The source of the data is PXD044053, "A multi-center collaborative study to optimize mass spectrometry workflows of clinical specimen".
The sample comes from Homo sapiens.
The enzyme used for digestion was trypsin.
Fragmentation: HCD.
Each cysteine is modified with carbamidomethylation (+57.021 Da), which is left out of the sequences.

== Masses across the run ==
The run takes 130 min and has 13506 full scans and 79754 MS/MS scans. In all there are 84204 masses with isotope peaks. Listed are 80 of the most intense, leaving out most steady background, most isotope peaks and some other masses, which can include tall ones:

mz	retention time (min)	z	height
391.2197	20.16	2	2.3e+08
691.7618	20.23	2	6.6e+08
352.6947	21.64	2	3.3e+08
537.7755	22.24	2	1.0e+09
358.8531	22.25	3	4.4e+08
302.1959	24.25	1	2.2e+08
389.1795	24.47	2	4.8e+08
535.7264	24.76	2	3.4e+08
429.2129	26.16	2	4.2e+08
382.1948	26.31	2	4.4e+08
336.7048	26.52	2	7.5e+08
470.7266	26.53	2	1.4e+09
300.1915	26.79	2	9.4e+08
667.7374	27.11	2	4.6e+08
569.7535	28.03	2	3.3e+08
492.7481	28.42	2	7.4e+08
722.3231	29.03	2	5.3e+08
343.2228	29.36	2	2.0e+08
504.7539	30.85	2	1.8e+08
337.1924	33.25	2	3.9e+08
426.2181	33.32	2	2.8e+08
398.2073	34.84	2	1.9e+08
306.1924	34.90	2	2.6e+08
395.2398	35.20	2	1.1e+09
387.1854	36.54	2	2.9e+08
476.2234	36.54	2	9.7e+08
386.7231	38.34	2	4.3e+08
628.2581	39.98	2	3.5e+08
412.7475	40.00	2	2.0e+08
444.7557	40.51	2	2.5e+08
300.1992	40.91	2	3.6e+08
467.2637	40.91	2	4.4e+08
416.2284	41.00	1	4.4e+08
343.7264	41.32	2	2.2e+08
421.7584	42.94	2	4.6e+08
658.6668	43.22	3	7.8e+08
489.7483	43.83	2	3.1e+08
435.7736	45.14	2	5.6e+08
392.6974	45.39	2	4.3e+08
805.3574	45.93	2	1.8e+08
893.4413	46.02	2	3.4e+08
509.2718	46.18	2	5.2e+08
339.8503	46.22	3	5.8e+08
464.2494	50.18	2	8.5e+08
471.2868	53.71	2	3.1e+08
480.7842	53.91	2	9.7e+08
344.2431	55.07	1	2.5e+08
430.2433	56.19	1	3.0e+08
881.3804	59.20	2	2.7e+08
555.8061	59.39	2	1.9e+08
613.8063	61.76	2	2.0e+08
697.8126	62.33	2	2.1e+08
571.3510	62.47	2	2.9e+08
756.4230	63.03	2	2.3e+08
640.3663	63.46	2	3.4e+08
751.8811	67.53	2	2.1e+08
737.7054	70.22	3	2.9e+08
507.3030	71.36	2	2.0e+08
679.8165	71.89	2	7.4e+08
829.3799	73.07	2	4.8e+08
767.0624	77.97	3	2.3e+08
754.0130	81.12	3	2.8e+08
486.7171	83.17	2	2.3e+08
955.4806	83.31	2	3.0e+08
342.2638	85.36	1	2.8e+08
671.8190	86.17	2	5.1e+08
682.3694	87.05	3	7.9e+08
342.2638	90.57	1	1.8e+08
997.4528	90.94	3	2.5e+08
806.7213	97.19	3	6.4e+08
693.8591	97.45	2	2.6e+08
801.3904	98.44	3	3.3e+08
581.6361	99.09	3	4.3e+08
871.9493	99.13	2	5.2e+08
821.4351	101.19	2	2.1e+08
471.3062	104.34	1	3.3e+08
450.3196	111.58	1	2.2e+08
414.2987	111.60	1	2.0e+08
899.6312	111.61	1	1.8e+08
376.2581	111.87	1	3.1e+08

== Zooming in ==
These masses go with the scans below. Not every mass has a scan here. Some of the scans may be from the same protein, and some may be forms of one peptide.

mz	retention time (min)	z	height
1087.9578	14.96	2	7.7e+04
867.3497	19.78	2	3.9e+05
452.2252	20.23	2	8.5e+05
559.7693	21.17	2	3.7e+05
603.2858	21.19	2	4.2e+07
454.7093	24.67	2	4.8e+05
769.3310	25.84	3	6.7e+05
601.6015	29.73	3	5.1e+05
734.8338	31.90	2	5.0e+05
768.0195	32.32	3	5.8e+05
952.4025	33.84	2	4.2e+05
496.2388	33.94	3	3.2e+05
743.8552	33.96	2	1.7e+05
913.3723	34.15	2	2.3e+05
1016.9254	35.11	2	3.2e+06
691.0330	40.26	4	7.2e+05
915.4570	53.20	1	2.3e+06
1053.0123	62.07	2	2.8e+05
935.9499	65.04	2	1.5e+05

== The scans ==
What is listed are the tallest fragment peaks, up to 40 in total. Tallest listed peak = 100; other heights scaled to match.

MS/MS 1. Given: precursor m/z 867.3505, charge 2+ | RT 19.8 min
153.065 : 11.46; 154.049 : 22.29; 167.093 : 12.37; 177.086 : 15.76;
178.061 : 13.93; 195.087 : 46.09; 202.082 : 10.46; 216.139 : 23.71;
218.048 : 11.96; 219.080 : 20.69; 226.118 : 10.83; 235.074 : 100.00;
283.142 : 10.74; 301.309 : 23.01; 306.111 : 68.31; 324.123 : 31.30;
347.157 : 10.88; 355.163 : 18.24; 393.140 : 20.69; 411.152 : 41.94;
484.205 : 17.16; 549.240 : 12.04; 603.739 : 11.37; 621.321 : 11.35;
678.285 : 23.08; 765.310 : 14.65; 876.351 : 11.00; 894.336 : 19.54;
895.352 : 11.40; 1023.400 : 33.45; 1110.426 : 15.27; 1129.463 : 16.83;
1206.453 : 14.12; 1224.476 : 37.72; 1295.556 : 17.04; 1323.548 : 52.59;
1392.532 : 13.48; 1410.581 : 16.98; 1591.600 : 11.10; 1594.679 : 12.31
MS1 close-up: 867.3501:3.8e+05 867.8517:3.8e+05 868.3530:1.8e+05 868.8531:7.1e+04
Ion assignments: {"y2 +AS": 177.086, "y3 +M[+15.9949]": 324.123, "y4 +S": 411.152, "b2 +GH": 195.087, "b5 +PQE": 549.240, "b6 +E": 678.285, "b7 +S": 765.310, "b9 +EE": 1023.400, "b10 +S": 1110.426, "b11 +N": 1224.476, "b12 +V": 1323.548, "b13 +S": 1410.581, "y3-H2O": 306.111, "y4-CH4SO": 347.157, "y4-H2O": 393.140, "b8-H2O": 876.351, "b11-H2O": 1206.453, "b11-H2O^2+": 603.739, "a2": 167.093, "a12": 1295.556, "SN internal": 202.082, "M[+15.9949]A internal": 219.080, "PQ internal": 226.118, "SM[+15.9949] internal": 235.074, "PQE internal": 355.163, "PQEE internal": 484.205}
Call: GHPQEESEESNVSM[+15.9949]AS (99%)

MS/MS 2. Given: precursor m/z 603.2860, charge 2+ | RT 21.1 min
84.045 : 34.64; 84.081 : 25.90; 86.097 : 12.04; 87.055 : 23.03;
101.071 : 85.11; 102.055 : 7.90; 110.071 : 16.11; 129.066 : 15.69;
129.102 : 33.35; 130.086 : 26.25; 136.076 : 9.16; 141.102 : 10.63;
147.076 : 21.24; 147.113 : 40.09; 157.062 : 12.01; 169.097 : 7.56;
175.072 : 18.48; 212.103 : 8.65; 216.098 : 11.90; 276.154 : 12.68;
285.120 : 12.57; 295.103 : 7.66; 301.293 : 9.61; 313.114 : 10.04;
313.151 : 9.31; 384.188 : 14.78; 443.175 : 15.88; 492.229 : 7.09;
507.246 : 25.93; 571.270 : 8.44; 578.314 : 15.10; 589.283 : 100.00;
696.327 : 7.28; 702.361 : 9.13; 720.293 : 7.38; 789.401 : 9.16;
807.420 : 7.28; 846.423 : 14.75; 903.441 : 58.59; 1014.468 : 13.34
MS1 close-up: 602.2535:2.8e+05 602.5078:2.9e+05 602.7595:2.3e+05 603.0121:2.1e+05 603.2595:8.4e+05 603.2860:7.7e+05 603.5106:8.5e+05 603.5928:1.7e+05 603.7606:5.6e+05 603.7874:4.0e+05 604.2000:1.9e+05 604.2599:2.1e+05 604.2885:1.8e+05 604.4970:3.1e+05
Ion assignments: {"y1 +K": 147.113, "y2 +E": 276.154, "y4 +SE": 492.229, "y5 +P": 589.283, "y6 +L": 702.361, "y7 +S": 789.401, "y8 +G": 846.423, "y9 +G": 903.441, "b2 +SS": 175.072, "y1-H2O": 129.102, "y1-NH3": 130.086, "y5-H2O": 571.270, "y10-NH3": 1014.468, "y10-H2O^2+": 507.246, "b2-H2O": 157.062, "b3-H2O": 285.120, "b8-H2O": 696.327, "a2": 147.076, "SQ internal": 216.098, "PSEE internal": 443.175, "E-H2O immonium": 84.045, "K-NH3 immonium": 84.081, "L/I immonium": 86.097, "Q immonium": 101.071, "E immonium": 102.055}
Call: SSQGGSLPSEEK (99%)

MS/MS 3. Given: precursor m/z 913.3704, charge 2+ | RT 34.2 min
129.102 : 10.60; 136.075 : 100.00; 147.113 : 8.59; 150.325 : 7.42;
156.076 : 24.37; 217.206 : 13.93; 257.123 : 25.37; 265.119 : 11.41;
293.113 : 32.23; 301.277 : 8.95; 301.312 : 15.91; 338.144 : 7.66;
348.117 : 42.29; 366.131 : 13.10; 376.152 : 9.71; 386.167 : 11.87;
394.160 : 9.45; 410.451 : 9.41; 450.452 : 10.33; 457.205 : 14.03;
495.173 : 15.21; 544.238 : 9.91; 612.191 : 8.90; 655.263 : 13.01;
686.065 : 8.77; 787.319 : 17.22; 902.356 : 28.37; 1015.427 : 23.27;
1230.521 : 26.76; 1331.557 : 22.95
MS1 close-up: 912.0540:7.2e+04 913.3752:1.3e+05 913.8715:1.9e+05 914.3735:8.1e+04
Ion assignments: {"y1 +H": 156.076, "y2 +T": 257.123, "y3 +E": 386.167, "y4 +A": 457.205, "y5 +S": 544.238, "y7 +DQ": 787.319, "y8 +D": 902.356, "y9 +L": 1015.427, "y11 +SQ": 1230.521, "y12 +T": 1331.557, "b3 +DSY": 366.131, "b4 +E": 495.173, "y6-NH3": 655.263, "b3-H2O": 348.117, "YE-CO internal": 265.119, "YE internal": 293.113, "YET-H2O internal": 376.152, "YET internal": 394.160, "Y immonium": 136.075}
Call: DSYETSQLDDQSAETH (99%)

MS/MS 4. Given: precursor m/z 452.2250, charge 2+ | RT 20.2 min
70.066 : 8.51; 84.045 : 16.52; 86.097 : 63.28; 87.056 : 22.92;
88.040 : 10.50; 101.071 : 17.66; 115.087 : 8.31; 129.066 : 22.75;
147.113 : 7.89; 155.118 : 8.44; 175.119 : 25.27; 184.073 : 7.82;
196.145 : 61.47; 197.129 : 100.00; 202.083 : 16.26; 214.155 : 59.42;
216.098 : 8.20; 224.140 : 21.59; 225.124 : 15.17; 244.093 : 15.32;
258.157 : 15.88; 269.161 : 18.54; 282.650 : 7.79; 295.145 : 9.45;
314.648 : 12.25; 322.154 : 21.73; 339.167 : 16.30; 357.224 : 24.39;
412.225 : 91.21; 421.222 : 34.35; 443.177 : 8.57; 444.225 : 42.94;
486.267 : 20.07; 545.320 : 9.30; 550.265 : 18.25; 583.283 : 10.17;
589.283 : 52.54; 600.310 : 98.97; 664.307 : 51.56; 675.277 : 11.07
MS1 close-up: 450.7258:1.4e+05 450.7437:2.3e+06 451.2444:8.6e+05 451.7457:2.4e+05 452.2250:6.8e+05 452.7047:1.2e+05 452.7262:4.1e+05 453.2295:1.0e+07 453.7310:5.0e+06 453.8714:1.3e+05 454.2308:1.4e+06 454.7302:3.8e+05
Ion assignments: {"y1 +K": 147.113, "y5": 589.283, "y5^2+": 295.145, "b3 +GGS": 202.083, "b5 +LP": 412.225, "b3-H2O": 184.073, "a2": 87.056, "PSEE internal": 443.177, "P immonium": 70.066, "E-H2O immonium": 84.045, "L/I immonium": 86.097}
Call: GGSLPSEEK (95%)

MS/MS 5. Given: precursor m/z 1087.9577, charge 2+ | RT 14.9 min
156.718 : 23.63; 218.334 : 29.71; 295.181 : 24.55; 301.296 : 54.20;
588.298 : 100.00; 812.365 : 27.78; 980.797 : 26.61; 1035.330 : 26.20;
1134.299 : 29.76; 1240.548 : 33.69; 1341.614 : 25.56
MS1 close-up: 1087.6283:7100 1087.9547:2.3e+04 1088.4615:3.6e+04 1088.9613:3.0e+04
Ion assignments: {"y5": 588.298, "y11": 1240.548, "y12 +T": 1341.614}
Call: SSQESGEETGSQENHPQESK (60%)

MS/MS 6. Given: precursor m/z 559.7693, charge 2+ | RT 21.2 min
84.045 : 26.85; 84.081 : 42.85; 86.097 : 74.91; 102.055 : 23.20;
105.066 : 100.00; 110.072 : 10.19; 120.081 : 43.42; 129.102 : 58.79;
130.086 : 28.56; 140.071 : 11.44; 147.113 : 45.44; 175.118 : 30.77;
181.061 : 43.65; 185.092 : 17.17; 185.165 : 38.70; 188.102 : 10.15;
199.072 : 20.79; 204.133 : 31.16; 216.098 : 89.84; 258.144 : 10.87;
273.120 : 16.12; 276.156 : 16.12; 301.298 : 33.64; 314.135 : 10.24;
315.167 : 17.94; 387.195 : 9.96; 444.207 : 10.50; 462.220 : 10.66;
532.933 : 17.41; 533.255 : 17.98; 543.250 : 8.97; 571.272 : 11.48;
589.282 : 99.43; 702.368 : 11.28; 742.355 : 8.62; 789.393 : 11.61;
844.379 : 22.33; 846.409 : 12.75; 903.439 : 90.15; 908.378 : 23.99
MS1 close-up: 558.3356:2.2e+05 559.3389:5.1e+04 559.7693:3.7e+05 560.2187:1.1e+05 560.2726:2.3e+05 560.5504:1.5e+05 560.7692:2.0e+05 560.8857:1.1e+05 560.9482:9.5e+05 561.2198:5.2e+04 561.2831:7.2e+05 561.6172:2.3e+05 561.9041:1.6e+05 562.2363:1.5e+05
Compared with scan 2, the neutral mass is about 87.03 Da lighter. The two peak together, so the shorter may have broken off the longer in the ion source. The peaks in common include scan 2's y1, y2, y5, y6, y7, y8 and y9.
Ion assignments: {"y1 +K": 147.113, "y2 +E": 276.156, "y5 +PSE": 589.282, "y6 +L": 702.368, "y7 +S": 789.393, "y8 +G": 846.409, "y9 +G": 903.439, "b2 +SQ": 216.098, "b3 +G": 273.120, "y1-H2O": 129.102, "y1-NH3": 130.086, "y2-H2O": 258.144, "y3-H2O": 387.195, "y5-H2O": 571.272, "b2-NH3": 199.072, "a2": 188.102, "PS internal": 185.092, "PSE internal": 314.135, "GGSL internal": 315.167, "E-H2O immonium": 84.045, "K-NH3 immonium": 84.081, "L/I immonium": 86.097, "E immonium": 102.055}
Call: SQGGSLPSEEK (99%)

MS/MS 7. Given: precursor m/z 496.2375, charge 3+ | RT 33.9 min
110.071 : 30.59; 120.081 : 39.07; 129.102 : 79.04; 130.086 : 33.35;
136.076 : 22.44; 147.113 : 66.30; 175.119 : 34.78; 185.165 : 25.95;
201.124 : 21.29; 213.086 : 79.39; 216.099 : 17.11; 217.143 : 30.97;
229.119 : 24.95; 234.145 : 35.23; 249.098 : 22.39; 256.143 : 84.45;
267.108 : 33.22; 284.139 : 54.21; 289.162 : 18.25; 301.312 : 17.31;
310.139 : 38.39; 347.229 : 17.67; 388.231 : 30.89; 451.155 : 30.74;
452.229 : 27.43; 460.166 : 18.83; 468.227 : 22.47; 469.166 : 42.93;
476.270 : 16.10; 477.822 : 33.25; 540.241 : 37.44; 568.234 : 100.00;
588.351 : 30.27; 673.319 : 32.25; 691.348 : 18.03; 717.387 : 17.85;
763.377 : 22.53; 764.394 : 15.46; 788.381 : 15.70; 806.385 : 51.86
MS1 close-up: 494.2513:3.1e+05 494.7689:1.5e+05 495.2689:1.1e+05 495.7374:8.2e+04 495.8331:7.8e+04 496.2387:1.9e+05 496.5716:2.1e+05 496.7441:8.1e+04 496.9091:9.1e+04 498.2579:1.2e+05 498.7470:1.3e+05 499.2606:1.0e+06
Ion assignments: {"y1 +K": 147.113, "y2 +S": 234.145, "y3 +L": 347.229, "y4 +E": 476.270, "y7 +DSQ": 806.385, "b2 +EH": 267.108, "b4 +SD": 469.166, "b5 +V": 568.234, "y1-H2O": 129.102, "y1-NH3": 130.086, "y7-H2O": 788.381, "b2-H2O": 249.098, "b4-H2O": 451.155, "a5": 540.241, "DSQE internal": 460.166, "H immonium": 110.071}
Call: EHSDVIDSQELSK (99%)

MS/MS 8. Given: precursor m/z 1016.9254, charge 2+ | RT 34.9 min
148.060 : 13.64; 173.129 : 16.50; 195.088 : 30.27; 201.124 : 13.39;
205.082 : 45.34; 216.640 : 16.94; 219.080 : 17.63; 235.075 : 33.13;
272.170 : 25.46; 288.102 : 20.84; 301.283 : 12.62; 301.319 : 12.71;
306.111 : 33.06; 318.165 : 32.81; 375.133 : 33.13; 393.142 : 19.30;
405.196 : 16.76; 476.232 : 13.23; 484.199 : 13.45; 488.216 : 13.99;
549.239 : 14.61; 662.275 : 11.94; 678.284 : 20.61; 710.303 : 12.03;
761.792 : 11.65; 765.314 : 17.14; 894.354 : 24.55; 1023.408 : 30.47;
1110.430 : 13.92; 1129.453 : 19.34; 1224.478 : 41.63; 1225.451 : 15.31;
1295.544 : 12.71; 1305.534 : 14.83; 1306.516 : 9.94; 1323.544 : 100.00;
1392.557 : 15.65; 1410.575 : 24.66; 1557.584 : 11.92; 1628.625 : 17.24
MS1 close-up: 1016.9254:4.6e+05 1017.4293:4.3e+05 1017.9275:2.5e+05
Against scan 1, the neutral mass is about 299.15 Da heavier. Recurring here: scan 1's b5, b6, b7, b9, b10, b11, b12 and b13. Moved by the same mass: scan 1's y2 to 476.232 (y5 here), y4 to 710.303 (y7 here).
Ion assignments: {"y1 +E": 148.060, "y2 +G": 205.082, "y3 +L": 318.165, "y4 +S": 405.196, "y5 +A": 476.232, "y7 +SM[+15.9949]": 710.303, "b2 +GH": 195.088, "b5 +PQE": 549.239, "b6 +E": 678.284, "b7 +S": 765.314, "b8 +E": 894.354, "b9 +E": 1023.408, "b10 +S": 1110.430, "b11 +N": 1224.478, "b12 +V": 1323.544, "b12^2+": 662.275, "b13 +S": 1410.575, "b14 +M[+15.9949]": 1557.584, "b15 +A": 1628.625, "b12-H2O": 1305.534, "b12-NH3": 1306.516, "b13-H2O": 1392.557, "a12": 1295.544, "SL-CO internal": 173.129, "SL internal": 201.124, "M[+15.9949]A internal": 219.080, "SM[+15.9949] internal": 235.075, "SM[+15.9949]A-H2O internal": 288.102, "SM[+15.9949]A internal": 306.111, "SM[+15.9949]AS internal": 393.142, "PQEE internal": 484.199}
Call: GHPQEESEESNVSM[+15.9949]ASLGE (99%)

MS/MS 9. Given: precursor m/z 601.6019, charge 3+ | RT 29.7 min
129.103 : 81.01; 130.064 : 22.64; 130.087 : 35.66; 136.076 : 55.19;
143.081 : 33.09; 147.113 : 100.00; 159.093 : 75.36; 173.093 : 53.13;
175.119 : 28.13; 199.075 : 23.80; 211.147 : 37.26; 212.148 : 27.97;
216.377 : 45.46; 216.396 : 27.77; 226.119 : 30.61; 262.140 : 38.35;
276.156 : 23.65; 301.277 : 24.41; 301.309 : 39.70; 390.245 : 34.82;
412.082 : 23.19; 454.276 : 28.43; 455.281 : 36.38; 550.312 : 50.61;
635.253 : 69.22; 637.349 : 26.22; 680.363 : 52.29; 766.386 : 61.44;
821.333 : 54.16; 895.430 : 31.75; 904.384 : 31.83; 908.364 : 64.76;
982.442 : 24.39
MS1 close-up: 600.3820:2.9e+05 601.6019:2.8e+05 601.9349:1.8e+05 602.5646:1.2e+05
Ion assignments: {"y1 +K": 147.113, "y2 +D": 262.140, "y5 +DEE": 635.253, "y6 +W": 821.333, "y7 +S": 908.364, "b5": 550.312, "b6 +S": 637.349, "b7 +E": 766.386, "b8 +E": 895.430, "y1-H2O": 129.103, "y1-NH3": 130.087, "PQ internal": 226.119, "W immonium": 159.093}
Call: APRPQSEESWDEEDK (99%)

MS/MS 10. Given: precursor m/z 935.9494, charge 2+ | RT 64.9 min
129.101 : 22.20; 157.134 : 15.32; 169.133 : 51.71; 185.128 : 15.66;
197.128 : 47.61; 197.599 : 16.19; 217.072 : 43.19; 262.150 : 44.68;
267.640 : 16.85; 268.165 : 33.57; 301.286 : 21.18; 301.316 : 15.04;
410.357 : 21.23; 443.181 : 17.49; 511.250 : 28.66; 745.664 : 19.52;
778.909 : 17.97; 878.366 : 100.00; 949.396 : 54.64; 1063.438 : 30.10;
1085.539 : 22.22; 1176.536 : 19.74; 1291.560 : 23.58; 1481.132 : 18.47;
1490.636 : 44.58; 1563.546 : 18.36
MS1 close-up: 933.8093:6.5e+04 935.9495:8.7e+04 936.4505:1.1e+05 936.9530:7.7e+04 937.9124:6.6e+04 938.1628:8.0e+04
Ion assignments: {"y2 +SR": 262.150, "y7": 878.366, "y8 +A": 949.396, "y9 +N": 1063.438, "y10 +L": 1176.536, "y11 +D": 1291.560, "y13 +AQ": 1490.636, "b2 +AI": 185.128, "a2": 157.134, "PV-CO internal": 169.133, "PV internal": 197.128, "PVA internal": 268.165, "PVAQD internal": 511.250}
Call: AIPVAQDLNAPSDW[+15.9949]DSR (65%); AIPVAQDLNAP[+15.9949]SDWDSR (10%)

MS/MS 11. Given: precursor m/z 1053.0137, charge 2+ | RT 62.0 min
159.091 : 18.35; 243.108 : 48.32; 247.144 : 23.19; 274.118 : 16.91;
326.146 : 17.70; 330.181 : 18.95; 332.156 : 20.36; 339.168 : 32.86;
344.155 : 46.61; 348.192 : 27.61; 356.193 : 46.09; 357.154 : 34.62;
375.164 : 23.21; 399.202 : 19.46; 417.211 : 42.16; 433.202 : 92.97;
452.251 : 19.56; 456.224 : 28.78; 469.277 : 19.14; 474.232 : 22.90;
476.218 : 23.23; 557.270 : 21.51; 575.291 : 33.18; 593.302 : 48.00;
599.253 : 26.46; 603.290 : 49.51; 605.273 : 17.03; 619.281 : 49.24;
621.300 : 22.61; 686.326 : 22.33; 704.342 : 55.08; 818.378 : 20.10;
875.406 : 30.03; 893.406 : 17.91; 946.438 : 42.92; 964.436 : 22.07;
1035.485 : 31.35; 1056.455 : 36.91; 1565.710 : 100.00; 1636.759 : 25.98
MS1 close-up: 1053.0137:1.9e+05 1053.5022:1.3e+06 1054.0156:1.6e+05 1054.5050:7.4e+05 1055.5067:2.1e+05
Ion assignments: {"y9": 1056.455, "y14": 1565.710, "y15 +A": 1636.759, "y16^2+ +L": 875.406, "b2 +QN": 243.108, "b3 +L": 356.193, "b4 +L": 469.277, "y11-NH3^2+": 605.273, "b3-NH3": 339.168, "b4-NH3": 452.251}
Call: QNLLAPQNAVSSEETNDFK (90%)

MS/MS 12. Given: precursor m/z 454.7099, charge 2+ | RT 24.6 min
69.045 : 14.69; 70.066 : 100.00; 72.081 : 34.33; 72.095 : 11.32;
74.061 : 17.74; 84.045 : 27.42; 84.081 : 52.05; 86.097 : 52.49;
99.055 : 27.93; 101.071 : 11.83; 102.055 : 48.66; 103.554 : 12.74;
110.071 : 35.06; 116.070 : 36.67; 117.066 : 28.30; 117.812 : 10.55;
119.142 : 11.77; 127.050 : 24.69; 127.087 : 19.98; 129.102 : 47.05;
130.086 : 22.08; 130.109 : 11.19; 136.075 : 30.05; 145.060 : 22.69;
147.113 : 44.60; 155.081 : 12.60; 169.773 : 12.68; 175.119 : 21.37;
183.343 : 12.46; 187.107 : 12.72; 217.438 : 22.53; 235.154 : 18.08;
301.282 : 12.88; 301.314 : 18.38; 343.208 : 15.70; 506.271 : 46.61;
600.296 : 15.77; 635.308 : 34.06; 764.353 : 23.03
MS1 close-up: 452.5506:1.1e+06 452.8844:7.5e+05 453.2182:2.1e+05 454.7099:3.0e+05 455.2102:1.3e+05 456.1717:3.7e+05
Ion assignments: {"y1 +P": 116.070, "y2 +A": 187.107, "y3 +R": 343.208, "y4 +Y": 506.271, "y5 +E": 635.308, "y6 +E": 764.353, "b2 +GS": 145.060, "b2-H2O": 127.050, "a2": 117.066, "P immonium": 70.066, "E-H2O immonium": 84.045, "E immonium": 102.055, "Y immonium": 136.075}
Call: GSEEYRAP (99%)

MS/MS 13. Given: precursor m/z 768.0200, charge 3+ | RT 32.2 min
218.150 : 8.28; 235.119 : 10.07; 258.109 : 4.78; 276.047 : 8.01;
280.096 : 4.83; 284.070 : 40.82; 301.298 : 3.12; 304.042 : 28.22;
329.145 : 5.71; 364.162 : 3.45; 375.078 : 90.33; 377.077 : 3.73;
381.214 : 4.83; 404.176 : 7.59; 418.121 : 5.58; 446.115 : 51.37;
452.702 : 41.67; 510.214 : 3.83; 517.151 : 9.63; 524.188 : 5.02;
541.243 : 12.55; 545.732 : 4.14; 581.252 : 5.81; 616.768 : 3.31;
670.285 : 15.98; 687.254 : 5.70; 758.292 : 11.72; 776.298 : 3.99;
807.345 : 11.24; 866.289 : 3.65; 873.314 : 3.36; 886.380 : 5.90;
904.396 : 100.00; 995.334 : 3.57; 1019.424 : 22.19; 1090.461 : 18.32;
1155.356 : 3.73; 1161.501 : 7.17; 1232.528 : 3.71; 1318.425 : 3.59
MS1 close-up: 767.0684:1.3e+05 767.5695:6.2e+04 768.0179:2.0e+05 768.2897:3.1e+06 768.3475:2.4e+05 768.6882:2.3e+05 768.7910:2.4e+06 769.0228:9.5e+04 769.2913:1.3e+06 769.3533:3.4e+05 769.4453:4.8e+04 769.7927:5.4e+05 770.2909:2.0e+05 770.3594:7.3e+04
Ion assignments: none made
Call: none found

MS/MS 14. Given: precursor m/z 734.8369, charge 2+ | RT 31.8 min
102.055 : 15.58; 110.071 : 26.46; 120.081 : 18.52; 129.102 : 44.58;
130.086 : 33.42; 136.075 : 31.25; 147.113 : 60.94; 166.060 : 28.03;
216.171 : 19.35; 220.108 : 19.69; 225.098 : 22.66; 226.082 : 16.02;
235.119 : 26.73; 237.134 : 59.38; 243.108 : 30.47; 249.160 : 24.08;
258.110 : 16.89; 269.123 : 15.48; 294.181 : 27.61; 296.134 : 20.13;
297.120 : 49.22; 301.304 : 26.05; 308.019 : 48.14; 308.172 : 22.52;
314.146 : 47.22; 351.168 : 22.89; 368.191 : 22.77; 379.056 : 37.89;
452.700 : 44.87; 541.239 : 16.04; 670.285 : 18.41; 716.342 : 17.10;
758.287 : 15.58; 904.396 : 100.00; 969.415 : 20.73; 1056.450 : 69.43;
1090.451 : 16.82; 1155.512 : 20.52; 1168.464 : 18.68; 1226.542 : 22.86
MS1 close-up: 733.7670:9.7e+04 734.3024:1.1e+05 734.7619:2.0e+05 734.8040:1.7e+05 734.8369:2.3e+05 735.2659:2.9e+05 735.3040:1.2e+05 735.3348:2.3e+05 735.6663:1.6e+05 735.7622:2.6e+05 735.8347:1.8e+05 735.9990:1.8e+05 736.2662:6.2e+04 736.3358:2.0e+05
Ion assignments: {"y1 +K": 147.113, "y2 +F": 294.181, "y8": 969.415, "y9 +S": 1056.450, "y10 +V": 1155.512, "y11 +A": 1226.542, "b2 +QN": 243.108, "b3 +A": 314.146, "y1-H2O": 129.102, "y1-NH3": 130.086, "b2-H2O": 225.098, "b2-NH3": 226.082, "b3-H2O": 296.134, "b3-NH3": 297.120, "E immonium": 102.055, "F immonium": 120.081}
Call: QNAVSSEETNDFK (90%)

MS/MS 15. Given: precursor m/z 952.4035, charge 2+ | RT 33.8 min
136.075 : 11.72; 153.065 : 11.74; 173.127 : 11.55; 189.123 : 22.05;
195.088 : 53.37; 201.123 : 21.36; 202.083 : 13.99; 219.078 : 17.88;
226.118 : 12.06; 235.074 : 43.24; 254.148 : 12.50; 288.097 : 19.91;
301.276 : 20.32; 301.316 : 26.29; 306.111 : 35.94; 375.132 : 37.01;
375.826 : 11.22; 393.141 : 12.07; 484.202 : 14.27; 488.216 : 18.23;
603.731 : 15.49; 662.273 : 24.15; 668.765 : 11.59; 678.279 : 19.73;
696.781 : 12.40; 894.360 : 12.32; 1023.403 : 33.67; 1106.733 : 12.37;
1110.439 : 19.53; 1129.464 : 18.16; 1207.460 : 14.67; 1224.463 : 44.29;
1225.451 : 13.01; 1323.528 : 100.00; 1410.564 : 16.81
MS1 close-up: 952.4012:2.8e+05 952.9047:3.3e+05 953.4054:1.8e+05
Compared with scan 8, the neutral mass is about 129.04 Da lighter. The peaks in common include that scan's b6, b8, b9, b10, b11, b12, b12^2+ and b13. Shifted by that mass: scan 8's y3 to 189.123 (y2 here).
Ion assignments: {"y2 +LG": 189.123, "b2 +GH": 195.088, "b6": 678.279, "b8 +SE": 894.360, "b9 +E": 1023.403, "b10 +S": 1110.439, "b11 +N": 1224.463, "b12 +V": 1323.528, "b12^2+": 662.273, "b13 +S": 1410.564, "b11-NH3": 1207.460, "b11-H2O^2+": 603.731, "b13-H2O^2+": 696.781, "SL-CO internal": 173.127, "SL internal": 201.123, "SN internal": 202.083, "M[+15.9949]A internal": 219.078, "PQ internal": 226.118, "SM[+15.9949] internal": 235.074, "SM[+15.9949]A internal": 306.111, "SM[+15.9949]AS internal": 393.141, "PQEE internal": 484.202}
Call: GHPQEESEESNVSM[+15.9949]ASLG (99%)

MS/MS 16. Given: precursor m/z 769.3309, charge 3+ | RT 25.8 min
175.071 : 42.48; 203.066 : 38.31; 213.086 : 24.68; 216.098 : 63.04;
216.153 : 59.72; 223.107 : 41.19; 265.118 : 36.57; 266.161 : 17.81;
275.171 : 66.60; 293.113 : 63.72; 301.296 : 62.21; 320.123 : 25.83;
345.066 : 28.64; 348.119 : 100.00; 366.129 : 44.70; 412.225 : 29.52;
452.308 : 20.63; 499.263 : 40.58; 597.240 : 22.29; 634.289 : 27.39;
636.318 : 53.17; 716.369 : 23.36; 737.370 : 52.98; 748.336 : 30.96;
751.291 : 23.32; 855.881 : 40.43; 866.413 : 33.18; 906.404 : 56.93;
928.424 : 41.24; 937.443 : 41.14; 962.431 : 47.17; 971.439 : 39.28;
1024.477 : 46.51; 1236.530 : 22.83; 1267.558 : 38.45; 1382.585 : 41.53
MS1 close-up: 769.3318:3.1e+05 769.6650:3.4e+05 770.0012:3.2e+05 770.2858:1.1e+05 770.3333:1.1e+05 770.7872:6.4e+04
Relative to scan 3, the neutral mass is about 480.24 Da heavier. Shared peaks include that scan's b3. Moved by the same mass: scan 3's y1 to 636.318 (y5 here), y2 to 737.370 (y6 here), y3 to 866.413 (y7 here), y4 to 937.443 (y8 here), y5 to 1024.477 (y9 here).
Ion assignments: {"y2 +KQ": 275.171, "y3 +H": 412.225, "y4 +S": 499.263, "y5 +H": 636.318, "y6 +T": 737.370, "y7 +E": 866.413, "y8 +A": 937.443, "y9 +S": 1024.477, "y11 +DQ": 1267.558, "y11^2+": 634.289, "y12 +D": 1382.585, "y13^2+ +L": 748.336, "y15^2+ +SQ": 855.881, "y16^2+ +T": 906.404, "b2 +DS": 203.066, "b3 +Y": 366.129, "y17-NH3^2+": 962.431, "b3-H2O": 348.119, "a2": 175.071, "SQ internal": 216.098, "YE-CO internal": 265.118, "HK internal": 266.161, "YE internal": 293.113}
Call: DSYETSQLDDQSAETHSHKQ (99%)

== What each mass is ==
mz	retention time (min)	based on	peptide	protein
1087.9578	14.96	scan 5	SSQESGEETGSQENHPQESK (uncertain)	CHGB, if the peptide is right
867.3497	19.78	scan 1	GHPQEESEESNVSM[+15.9949]AS	CHGB
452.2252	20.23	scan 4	GGSLPSEEK	CHGB
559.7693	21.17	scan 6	SQGGSLPSEEK	CHGB
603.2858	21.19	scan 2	SSQGGSLPSEEK	CHGB
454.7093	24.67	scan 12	GSEEYRAP	CHGB
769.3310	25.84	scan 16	DSYETSQLDDQSAETHSHKQ	SPP1
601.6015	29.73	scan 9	APRPQSEESWDEEDK	CHGB
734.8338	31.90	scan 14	QNAVSSEETNDFK	SPP1
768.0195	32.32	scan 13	unknown	-
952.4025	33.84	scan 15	GHPQEESEESNVSM[+15.9949]ASLG	CHGB
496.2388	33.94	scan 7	EHSDVIDSQELSK	SPP1
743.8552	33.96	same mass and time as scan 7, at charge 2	EHSDVIDSQELSK	SPP1
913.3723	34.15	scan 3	DSYETSQLDDQSAETH	SPP1
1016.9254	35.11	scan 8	GHPQEESEESNVSM[+15.9949]ASLGE	CHGB
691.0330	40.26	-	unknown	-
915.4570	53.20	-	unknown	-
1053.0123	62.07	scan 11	QNLLAPQNAVSSEETNDFK	SPP1
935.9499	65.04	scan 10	AIPVAQDLNAPSDW[+15.9949]DSR (uncertain)	SPP1, if the peptide is right

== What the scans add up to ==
- Scans 1, 2, 4, 6, 8, 9, 12 and 15: 8 peptides of Secretogranin-1 (CHGB, P05060). These scans cover residues 293-323 and 366-386 of its 677 residues. Scan 5 may belong here too.
- Scans 3, 7, 11, 14 and 16: 5 peptides of Osteopontin (SPP1, P10451). These scans cover residues 52-70, 223-242 and 256-268 of its 314 residues. Scan 10 may belong here too.